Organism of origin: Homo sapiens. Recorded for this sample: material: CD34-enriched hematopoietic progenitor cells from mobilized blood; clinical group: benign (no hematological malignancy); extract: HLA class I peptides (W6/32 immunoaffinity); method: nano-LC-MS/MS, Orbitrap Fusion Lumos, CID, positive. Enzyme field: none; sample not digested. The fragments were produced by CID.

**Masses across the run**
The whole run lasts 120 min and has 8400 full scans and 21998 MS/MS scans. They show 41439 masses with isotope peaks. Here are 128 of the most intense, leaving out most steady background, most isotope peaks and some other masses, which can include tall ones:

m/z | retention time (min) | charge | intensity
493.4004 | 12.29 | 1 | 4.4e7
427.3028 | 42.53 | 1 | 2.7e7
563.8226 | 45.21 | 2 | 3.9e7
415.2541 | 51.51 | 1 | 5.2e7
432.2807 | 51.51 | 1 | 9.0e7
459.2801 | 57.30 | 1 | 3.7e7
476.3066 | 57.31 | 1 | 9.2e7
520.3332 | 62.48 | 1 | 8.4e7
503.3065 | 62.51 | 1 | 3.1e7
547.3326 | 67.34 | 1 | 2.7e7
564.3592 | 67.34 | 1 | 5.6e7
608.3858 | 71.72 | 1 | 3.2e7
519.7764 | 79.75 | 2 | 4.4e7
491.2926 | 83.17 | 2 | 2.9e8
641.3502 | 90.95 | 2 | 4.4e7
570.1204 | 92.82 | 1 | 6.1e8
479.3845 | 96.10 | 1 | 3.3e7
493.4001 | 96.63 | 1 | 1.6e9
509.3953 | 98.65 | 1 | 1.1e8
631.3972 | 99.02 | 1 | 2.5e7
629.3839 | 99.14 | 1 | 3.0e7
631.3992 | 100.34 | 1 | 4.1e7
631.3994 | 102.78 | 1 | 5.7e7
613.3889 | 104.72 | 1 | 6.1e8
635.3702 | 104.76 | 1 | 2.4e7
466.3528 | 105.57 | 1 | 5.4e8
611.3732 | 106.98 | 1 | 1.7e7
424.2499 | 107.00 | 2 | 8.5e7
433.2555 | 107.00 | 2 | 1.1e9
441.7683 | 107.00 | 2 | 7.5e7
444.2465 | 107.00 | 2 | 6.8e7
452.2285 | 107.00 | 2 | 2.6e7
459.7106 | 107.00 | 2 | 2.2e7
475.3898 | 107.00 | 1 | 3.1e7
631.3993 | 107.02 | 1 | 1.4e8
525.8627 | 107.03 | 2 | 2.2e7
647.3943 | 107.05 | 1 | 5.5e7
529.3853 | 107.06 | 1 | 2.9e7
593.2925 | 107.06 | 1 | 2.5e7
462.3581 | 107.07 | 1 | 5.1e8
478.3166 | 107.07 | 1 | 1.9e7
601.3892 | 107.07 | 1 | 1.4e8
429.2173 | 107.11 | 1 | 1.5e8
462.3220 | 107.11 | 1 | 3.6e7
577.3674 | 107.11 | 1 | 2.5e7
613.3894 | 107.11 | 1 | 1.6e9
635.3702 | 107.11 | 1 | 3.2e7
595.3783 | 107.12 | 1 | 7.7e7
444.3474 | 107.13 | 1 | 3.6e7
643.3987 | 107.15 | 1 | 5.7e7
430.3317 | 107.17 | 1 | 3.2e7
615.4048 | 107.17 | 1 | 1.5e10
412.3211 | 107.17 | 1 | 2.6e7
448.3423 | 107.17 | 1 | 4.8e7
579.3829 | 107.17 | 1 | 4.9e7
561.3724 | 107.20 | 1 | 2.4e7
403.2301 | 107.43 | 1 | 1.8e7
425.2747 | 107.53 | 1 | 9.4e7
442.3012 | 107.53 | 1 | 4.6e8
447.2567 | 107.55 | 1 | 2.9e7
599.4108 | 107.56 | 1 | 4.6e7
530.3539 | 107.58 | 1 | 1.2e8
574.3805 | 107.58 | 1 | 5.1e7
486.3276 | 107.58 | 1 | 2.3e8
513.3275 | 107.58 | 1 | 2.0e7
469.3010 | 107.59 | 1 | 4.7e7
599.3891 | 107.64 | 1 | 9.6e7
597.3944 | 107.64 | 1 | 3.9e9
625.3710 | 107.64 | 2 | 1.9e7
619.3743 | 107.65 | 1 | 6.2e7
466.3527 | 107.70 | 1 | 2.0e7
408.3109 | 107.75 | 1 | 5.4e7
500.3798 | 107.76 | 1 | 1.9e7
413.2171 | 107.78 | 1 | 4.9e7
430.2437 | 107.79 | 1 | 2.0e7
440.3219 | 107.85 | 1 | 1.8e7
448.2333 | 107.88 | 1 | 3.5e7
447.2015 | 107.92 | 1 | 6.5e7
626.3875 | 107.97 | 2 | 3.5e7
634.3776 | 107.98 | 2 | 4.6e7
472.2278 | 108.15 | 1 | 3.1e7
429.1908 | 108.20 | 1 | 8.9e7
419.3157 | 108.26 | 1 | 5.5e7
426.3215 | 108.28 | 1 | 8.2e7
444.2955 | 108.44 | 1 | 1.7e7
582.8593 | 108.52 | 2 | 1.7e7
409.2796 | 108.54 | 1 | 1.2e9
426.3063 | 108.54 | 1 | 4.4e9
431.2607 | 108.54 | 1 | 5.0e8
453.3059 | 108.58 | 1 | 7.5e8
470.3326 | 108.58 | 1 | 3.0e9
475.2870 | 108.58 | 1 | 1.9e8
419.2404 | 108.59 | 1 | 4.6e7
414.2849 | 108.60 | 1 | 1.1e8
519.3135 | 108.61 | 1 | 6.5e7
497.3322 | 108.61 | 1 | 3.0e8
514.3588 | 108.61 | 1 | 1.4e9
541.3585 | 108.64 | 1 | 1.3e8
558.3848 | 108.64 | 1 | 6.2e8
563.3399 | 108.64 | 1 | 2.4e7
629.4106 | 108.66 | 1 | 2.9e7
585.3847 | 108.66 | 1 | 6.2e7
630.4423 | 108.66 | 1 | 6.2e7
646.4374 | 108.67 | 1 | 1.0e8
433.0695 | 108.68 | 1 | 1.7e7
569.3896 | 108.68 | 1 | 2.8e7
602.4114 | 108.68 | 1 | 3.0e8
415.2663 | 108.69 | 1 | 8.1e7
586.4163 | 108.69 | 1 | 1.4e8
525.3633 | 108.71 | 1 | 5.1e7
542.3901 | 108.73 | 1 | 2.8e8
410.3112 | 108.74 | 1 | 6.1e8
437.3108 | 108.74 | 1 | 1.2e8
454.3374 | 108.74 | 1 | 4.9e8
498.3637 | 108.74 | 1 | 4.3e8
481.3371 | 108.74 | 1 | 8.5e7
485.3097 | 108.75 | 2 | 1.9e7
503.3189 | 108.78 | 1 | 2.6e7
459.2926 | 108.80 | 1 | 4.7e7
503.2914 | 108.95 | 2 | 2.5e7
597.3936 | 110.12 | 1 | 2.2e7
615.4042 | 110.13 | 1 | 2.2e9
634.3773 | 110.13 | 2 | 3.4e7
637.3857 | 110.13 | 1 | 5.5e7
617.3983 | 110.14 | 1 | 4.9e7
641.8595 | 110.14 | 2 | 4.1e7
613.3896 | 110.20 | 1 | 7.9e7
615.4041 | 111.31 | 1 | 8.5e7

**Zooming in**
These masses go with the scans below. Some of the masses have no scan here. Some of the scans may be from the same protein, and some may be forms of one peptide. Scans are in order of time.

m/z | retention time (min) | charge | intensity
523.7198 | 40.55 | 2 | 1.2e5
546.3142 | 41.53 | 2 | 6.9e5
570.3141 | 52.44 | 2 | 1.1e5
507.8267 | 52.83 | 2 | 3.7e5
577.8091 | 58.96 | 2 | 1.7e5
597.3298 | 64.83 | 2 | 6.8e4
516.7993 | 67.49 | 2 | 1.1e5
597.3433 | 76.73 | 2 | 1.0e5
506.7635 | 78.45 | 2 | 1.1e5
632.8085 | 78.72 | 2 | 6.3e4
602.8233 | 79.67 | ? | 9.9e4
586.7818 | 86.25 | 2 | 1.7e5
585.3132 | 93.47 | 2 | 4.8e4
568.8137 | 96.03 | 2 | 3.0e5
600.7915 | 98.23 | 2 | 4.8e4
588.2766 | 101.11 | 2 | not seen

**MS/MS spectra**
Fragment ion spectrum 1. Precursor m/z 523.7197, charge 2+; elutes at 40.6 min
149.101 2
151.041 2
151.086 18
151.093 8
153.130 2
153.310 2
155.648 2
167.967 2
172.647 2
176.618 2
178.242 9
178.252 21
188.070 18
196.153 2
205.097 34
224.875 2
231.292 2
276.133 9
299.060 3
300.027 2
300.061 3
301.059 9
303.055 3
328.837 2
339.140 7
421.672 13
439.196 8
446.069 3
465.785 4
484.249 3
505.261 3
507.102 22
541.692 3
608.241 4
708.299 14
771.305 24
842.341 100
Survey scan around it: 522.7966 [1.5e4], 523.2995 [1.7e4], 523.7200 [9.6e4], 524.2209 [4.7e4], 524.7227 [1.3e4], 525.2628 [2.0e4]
Candidates, best first:
- HSNPGDYAW (0.99)
Source protein: E3 ubiquitin-protein ligase RNF115 (RNF115, Q9Y4L5)
Fragment annotation: {"b8": 842.341, "y1": 205.097, "b7": 771.305, "y6": 708.299, "b8++": 421.672, "y2": 276.133, "y3": 439.196, "b3": 339.140, "b6": 608.241}

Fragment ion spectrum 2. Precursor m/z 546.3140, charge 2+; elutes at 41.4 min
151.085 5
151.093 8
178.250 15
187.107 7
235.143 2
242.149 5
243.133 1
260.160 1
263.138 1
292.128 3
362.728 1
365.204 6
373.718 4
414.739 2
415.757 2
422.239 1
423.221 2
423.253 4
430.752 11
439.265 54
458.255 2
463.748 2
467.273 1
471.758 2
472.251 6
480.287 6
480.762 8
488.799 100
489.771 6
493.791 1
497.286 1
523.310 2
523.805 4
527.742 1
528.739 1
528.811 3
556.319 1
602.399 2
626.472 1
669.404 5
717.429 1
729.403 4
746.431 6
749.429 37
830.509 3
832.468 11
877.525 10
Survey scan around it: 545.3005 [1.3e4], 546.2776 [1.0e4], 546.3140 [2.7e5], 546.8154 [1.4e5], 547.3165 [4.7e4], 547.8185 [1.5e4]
Candidates, best first:
- DVKGRIYQL (0.99)
Source protein: Condensin complex subunit 1 (NCAPD2, Q15021)
Fragment annotation: {"y8++": 488.799, "y7++": 439.265, "y6": 749.429, "b7": 832.468, "y7-NH3++": 430.752, "y7": 877.525, "b8++": 480.762, "a2": 187.107, "b8-NH3++": 472.251, "y8-NH3++": 480.287, "b6": 669.404, "y2-H2O": 242.149, "internal YQ": 292.128, "b8-H2O++": 471.758, "y3": 423.221, "y2": 260.160, "y2-NH3": 243.133, "b5": 556.319}

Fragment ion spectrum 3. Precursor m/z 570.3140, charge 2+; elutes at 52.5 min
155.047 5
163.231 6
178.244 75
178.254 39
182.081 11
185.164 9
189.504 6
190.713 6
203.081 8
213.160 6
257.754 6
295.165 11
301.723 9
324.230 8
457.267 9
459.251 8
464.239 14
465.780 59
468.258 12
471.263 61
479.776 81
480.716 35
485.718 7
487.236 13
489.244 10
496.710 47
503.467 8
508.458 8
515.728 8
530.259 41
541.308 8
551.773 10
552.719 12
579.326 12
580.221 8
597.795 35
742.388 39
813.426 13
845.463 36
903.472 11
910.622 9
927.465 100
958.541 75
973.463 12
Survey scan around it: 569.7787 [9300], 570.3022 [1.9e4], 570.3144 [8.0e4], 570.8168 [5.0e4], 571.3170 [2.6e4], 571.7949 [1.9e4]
Candidates, best first:
- VLNAYRQLY (0.99)
Source protein: Condensin complex subunit 1 (NCAPD2, Q15021)
Fragment annotation: {"y7": 927.465, "b8++": 479.776, "b8": 958.541, "b8-NH3++": 471.263, "y5": 742.388, "b7": 845.463, "y7++": 464.239, "y6": 813.426, "y4": 579.326, "y2": 295.165, "y1": 182.081, "a2": 185.164, "b2": 213.160}

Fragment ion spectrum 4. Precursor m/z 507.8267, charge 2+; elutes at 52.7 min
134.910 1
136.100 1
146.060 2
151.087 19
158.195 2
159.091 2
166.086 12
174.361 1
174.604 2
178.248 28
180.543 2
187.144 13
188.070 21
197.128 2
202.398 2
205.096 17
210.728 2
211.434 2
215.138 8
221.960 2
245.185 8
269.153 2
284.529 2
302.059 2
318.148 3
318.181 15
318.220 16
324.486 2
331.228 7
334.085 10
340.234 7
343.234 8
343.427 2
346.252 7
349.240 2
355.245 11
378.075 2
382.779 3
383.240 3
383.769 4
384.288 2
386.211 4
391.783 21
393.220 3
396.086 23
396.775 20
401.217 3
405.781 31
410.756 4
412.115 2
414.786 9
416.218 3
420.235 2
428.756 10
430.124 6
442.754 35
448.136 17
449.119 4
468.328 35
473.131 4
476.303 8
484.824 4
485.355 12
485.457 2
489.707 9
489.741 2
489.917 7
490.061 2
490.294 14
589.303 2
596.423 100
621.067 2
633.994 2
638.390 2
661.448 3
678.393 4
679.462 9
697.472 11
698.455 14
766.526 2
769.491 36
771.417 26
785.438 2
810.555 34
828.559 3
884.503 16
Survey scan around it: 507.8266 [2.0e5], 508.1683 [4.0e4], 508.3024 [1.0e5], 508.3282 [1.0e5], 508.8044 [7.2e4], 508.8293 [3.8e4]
Candidates, best first:
- RVVLKTLW (0.99)
Source protein: Bromodomain-containing protein 4 (BRD4, O60885)
Fragment annotation: {"b5": 596.423, "b4": 468.328, "b7": 810.555, "b7++": 405.781, "b7-H2O++": 396.775, "y1": 205.096, "y2": 318.181, "b3": 355.245, "b6": 697.472, "b6-H2O": 679.462, "internal LKT": 343.234, "b6-H2O++": 340.234, "y3-H2O": 401.217, "imm W": 159.091, "b6++": 349.240}
Probably mixed in: VM[Oxidation]APRTVLL [z=2] - y2 245.185, b3 318.148, y6 698.455, y7 769.491, b7 771.417, b8 884.503

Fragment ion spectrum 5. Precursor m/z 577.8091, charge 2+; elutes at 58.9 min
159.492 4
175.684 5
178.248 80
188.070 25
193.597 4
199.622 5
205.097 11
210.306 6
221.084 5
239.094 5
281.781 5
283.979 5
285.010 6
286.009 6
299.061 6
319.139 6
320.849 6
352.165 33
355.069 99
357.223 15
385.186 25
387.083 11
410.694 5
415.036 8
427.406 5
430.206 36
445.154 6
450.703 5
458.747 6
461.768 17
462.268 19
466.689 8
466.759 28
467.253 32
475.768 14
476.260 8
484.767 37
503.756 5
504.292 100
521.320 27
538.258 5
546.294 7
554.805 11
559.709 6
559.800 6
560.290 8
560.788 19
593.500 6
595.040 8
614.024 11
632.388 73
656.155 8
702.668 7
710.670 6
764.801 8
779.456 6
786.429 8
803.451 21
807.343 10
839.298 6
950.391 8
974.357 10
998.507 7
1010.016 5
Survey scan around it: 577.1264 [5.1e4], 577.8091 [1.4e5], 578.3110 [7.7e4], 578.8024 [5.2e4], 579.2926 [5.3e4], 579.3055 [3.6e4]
Candidates, best first:
- RSLFKGNFW (0.99)
Source protein: Proline-serine-threonine phosphatase-interacting protein 2 (PSTPIP2, Q9H939)
Fragment annotation: {"b4": 504.292, "b5": 632.388, "y2": 352.165, "b8-NH3++": 467.253, "b8-H2O++": 466.759, "b7": 803.451, "b3": 357.223, "b8++": 475.768, "y1": 205.097, "b7-NH3": 786.429, "y8": 998.507, "internal GNF": 319.139}

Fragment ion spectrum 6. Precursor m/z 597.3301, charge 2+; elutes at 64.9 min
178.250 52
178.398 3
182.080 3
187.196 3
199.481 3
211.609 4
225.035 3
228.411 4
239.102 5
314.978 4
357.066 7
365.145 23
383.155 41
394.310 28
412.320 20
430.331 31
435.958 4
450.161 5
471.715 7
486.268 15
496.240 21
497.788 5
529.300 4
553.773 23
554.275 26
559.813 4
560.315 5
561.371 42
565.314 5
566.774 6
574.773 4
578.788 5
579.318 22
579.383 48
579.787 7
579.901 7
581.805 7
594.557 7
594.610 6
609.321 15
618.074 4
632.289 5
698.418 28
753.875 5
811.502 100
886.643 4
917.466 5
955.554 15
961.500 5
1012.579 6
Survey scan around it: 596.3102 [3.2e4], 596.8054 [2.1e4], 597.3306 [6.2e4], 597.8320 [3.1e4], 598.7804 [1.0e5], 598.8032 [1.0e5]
Candidates, best first:
- RSLEVLIGSGY (0.99)
Source protein: SRSF protein kinase 1 (SRPK1, Q96SB4)
Fragment annotation: {"b7": 811.502, "y4": 383.155, "b6": 698.418, "y4-H2O": 365.145, "y5": 496.240, "y6": 609.321, "b9": 955.554, "b4": 486.268, "b10": 1012.579, "y2": 239.102, "b10-H2O++": 497.788, "y1": 182.080}

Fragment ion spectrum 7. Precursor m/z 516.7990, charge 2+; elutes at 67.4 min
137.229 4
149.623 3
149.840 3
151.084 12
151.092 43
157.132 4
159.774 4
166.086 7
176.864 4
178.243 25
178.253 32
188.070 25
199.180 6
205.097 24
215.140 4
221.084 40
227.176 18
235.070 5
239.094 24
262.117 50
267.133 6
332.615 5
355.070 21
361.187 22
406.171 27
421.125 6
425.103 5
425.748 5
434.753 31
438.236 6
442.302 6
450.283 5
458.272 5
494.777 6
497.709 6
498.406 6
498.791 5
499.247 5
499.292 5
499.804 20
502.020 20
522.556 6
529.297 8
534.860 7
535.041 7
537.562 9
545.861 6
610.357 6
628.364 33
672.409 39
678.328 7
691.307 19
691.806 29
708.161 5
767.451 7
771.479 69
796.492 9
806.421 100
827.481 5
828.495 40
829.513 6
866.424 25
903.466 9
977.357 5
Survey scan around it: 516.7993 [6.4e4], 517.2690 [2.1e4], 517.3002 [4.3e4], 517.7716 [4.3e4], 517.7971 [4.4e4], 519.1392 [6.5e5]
Candidates, best first:
- ILKSMVVGW (0.99)
Source protein: DNA polymerase epsilon catalytic subunit A (POLE, Q07864)
Fragment annotation: {"y7": 806.421, "b7": 771.479, "y2": 262.117, "b8": 828.495, "b6": 672.409, "y1": 205.097, "y3": 361.187, "b2": 227.176, "y6": 678.328, "a2": 199.180, "b4": 442.302}

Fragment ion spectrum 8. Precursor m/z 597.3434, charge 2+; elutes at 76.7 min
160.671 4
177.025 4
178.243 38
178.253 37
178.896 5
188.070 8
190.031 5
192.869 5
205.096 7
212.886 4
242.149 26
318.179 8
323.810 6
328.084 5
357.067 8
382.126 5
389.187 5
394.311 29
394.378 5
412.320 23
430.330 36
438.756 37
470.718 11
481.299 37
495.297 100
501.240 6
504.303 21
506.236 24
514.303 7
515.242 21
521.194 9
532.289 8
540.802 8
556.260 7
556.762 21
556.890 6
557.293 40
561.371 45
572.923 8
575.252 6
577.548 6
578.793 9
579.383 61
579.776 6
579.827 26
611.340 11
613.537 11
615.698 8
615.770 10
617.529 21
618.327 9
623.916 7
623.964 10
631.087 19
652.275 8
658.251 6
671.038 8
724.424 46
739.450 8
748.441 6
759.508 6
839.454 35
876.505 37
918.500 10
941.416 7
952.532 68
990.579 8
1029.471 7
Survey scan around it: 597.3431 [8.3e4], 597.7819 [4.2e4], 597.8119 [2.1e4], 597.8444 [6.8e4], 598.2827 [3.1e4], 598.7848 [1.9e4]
Candidates, best first:
- LQLDIRHLW (0.99)
Source protein: Condensin complex subunit 1 (NCAPD2, Q15021)
Fragment annotation: {"b8++": 495.297, "y7": 952.532, "y5": 724.424, "b7": 876.505, "b7++": 438.756, "y6": 839.454, "b2": 242.149, "y4": 611.340, "y8-NH3++": 532.289, "b6": 739.450, "y8++": 540.802, "y2": 318.179, "y1": 205.096}

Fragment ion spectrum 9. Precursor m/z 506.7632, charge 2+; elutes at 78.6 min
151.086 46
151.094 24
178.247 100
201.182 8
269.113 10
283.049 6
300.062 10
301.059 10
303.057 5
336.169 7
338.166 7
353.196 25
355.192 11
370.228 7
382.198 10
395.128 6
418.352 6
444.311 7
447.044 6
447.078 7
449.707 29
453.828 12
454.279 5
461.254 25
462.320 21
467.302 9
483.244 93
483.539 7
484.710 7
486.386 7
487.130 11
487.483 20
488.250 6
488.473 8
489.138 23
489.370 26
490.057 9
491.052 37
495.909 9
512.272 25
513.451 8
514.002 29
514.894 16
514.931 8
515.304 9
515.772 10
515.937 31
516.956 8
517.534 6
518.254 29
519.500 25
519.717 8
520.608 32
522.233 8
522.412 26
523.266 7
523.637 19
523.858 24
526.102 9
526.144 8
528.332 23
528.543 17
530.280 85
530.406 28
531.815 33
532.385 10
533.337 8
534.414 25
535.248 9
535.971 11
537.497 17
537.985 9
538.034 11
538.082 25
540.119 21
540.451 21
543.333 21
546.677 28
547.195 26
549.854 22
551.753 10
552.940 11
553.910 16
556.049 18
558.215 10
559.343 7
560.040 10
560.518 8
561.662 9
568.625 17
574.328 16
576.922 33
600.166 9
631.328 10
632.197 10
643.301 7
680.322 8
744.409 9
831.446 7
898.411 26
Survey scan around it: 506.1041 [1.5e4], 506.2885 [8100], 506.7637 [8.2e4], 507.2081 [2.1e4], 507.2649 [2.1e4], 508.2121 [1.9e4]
Candidates, best first:
- SLESLTLSY (0.90)
Source protein: Leucine-rich repeat-containing protein 41 (LRRC41, Q15345)
Fragment annotation: {"y4": 483.244, "b5": 530.280, "b5-H2O": 512.272, "b6": 631.328, "y2": 269.113, "y3": 382.198, "b7": 744.409, "b8": 831.446}

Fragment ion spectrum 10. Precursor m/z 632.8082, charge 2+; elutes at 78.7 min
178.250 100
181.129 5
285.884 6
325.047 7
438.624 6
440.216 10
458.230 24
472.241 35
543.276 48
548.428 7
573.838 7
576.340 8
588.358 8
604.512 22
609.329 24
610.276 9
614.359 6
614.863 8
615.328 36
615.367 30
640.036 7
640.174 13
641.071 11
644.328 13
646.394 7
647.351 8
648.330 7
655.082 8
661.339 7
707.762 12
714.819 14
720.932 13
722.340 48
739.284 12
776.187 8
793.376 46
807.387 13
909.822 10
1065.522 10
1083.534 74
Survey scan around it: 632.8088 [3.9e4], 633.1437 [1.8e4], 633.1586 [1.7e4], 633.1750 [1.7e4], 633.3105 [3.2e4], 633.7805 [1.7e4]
Candidates, best first:
- VSDAVATYYLY (0.99)
Source protein: DNA polymerase epsilon catalytic subunit A (POLE, Q07864)
Fragment annotation: {"b10": 1083.534, "y5": 722.340, "b6": 543.276, "y6": 793.376, "b5": 472.241, "y3": 458.230, "b7": 644.328, "b8": 807.387, "y3-H2O": 440.216, "b10-H2O": 1065.522}

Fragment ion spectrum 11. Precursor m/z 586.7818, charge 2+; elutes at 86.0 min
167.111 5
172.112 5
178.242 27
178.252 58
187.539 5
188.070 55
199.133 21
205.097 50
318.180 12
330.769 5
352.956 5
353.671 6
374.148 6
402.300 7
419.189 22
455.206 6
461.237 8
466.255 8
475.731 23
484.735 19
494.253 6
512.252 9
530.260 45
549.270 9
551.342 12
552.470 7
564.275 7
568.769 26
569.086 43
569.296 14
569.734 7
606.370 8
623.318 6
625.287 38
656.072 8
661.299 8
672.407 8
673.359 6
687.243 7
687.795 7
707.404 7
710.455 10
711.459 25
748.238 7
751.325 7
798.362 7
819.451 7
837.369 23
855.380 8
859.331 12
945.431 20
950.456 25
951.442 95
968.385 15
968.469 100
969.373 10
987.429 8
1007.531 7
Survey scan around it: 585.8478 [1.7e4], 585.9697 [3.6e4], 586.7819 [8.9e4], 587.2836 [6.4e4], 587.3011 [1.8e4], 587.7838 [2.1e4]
Candidates, best first:
- QVFHMPDLW (0.99)
Source protein: F-box/LRR-repeat protein 3 (FBXL3, Q9UKT7)
Fragment annotation: {"b8": 968.469, "b8-NH3": 951.442, "y1": 205.097, "y4": 530.260, "b5-H2O": 625.287, "b8-H2O": 950.456, "b8-H2O++": 475.731, "b7-H2O": 837.369, "b7-H2O++": 419.189, "y7": 945.431, "b8++": 484.735, "y2": 318.180, "y4-H2O": 512.252, "y5": 661.299, "b7": 855.380, "y6": 798.362, "b4-H2O": 494.253}

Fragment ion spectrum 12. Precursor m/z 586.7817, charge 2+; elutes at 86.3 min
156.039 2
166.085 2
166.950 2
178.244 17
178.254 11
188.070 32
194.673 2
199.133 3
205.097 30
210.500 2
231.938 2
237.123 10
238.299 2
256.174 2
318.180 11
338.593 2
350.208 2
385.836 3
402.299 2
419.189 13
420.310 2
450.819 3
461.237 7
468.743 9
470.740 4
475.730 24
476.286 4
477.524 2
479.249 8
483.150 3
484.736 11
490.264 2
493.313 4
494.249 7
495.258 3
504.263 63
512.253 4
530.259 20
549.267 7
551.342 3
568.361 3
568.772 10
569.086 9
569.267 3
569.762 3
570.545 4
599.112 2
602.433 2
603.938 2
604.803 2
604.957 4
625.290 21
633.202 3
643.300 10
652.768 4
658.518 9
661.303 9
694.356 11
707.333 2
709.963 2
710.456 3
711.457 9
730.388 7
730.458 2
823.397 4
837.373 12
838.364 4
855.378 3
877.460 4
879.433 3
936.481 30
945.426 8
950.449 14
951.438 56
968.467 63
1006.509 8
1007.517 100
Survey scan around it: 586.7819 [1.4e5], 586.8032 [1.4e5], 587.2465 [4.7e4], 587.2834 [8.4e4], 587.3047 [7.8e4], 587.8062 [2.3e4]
The same precursor as scan 11 and at about the same time. The peaks in common include that scan's b7, b8, b8++, y1, y2, y4, y5 and y7.
Candidates, best first:
- QVFHMPDLW (0.99)
Source protein: F-box/LRR-repeat protein 3 (FBXL3, Q9UKT7)
Fragment annotation: {"b8": 968.467, "b8-NH3": 951.438, "y1": 205.097, "b8-H2O++": 475.730, "b5-H2O": 625.290, "y4": 530.259, "b8-H2O": 950.449, "b7-H2O++": 419.189, "b7-H2O": 837.373, "b8++": 484.736, "y2": 318.180, "b5": 643.300, "y5": 661.303, "y7": 945.426, "b4-H2O": 494.249, "y4-H2O": 512.253, "b7": 855.378}

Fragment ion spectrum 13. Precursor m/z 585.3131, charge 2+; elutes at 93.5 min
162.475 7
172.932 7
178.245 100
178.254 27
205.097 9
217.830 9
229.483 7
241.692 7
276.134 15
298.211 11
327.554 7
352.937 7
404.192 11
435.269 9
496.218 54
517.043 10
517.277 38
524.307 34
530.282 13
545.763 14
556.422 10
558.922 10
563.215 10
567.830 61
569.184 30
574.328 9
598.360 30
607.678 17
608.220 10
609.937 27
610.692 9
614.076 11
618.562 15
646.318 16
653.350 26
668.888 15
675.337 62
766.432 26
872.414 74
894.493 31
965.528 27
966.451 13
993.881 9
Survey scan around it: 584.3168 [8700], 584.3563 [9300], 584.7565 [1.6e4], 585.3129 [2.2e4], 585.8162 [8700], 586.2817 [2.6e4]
Candidates, best first:
- AILPEELQAW (0.99)
Source protein: Zinc finger and SCAN domain-containing protein 30 (ZSCAN30, Q86W11)
Fragment annotation: {"y7": 872.414, "y4": 517.277, "b5": 524.307, "b8": 894.493, "b9": 965.528, "b6": 653.350, "b7": 766.432, "y5": 646.318, "y2": 276.134, "b3": 298.211, "y3": 404.192, "y1": 205.097}

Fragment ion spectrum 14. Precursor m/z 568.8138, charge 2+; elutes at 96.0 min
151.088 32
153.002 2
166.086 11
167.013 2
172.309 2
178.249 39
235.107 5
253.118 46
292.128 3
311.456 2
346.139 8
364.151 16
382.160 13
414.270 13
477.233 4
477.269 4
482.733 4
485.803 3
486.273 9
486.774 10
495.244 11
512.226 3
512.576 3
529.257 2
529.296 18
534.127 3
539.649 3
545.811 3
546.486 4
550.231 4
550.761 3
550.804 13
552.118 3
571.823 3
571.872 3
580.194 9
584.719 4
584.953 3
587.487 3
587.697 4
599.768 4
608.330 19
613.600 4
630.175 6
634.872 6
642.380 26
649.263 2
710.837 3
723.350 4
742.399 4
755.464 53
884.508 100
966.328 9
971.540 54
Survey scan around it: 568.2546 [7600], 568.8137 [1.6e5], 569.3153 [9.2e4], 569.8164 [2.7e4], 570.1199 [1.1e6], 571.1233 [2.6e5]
Candidates, best first:
- KTLADLLESF (0.99)
Source protein: Ribonuclease 3 (DROSHA, Q9NRR4)
Fragment annotation: {"b8": 884.508, "b9": 971.540, "b7": 755.464, "y2": 253.118, "b6": 642.380, "y5": 608.330, "b5": 529.296, "y3-H2O": 364.151, "y3": 382.160, "b4": 414.270, "y4": 495.244, "y1": 166.086, "b9++ 13C": 486.774, "b9++": 486.273, "y2-H2O": 235.107, "b9-H2O++": 477.269, "y6": 723.350, "y4-H2O": 477.233}

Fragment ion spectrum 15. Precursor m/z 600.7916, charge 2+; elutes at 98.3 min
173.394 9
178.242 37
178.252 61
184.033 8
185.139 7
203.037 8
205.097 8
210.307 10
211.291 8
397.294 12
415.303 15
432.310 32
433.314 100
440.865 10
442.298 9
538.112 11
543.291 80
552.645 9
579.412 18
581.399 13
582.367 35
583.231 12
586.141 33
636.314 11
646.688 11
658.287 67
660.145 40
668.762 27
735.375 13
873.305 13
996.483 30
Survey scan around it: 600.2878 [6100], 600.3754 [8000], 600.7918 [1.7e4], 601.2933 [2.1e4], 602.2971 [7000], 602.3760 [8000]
Candidates, best first:
- M[Oxidation]AYLYPLQW (0.90)
Source protein: DENN domain-containing protein 3 (DENND3, A2RUS2)
Fragment annotation: {"y4": 543.291, "b5": 658.287, "b8": 996.483, "y1": 205.097}

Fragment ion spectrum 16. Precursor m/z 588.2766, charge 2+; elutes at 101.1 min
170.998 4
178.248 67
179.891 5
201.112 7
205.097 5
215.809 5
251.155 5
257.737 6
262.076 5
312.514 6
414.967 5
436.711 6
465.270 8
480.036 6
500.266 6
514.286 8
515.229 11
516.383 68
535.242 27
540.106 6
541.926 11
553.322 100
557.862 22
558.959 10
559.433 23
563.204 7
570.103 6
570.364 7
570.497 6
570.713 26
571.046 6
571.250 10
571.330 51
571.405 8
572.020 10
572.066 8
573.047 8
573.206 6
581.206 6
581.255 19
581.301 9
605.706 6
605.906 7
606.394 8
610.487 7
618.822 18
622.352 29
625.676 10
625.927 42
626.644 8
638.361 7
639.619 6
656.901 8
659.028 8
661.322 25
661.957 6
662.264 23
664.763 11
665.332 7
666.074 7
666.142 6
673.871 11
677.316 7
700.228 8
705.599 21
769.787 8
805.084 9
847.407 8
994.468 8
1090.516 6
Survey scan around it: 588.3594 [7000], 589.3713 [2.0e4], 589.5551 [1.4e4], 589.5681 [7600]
Candidates, best first:
- ATEVLM[Oxidation]WFY (0.90)
Source protein: ATP synthase F(0) complex subunit g, mitochondrial (ATP5MG, O75964)
Fragment annotation: {"b6": 661.322, "y4": 662.264, "y3": 515.229, "b8": 994.468, "b5": 514.286, "b7": 847.407}

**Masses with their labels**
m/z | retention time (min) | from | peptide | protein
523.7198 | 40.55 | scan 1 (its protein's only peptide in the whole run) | HSNPGDYAW | RNF115 (rests on one peptide)
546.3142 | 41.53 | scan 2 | DVKGRIYQL | NCAPD2
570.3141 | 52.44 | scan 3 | VLNAYRQLY | NCAPD2
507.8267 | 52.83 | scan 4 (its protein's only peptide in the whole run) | RVVLKTLW | BRD4 (rests on one peptide)
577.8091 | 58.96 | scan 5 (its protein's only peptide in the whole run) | RSLFKGNFW | PSTPIP2 (rests on one peptide)
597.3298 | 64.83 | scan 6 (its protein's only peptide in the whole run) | RSLEVLIGSGY | SRPK1 (rests on one peptide)
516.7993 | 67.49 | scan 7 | ILKSMVVGW | POLE
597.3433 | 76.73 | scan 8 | LQLDIRHLW | NCAPD2
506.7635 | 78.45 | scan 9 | SLESLTLSY | LRRC41
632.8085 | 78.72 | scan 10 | VSDAVATYYLY | POLE
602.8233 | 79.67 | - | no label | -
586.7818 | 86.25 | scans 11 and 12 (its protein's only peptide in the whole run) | QVFHMPDLW | FBXL3 (rests on one peptide)
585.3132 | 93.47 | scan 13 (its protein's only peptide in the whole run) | AILPEELQAW | ZSCAN30 (rests on one peptide)
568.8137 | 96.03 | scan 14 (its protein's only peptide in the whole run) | KTLADLLESF | DROSHA (rests on one peptide)
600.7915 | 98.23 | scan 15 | M[Oxidation]AYLYPLQW | DENND3
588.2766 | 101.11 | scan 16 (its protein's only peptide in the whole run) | ATEVLM[Oxidation]WFY | ATP5MG (rests on one peptide)

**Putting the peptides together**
- Scans 2, 3 and 8: 3 peptides of Condensin complex subunit 1 (NCAPD2, Q15021). These scans cover residues 177-185, 515-523 and 693-701 of its 1401 residues.
- Scans 7 and 10: 2 peptides of DNA polymerase epsilon catalytic subunit A (POLE, Q07864). These scans cover residues 460-470 and 1794-1802 of its 2286 residues.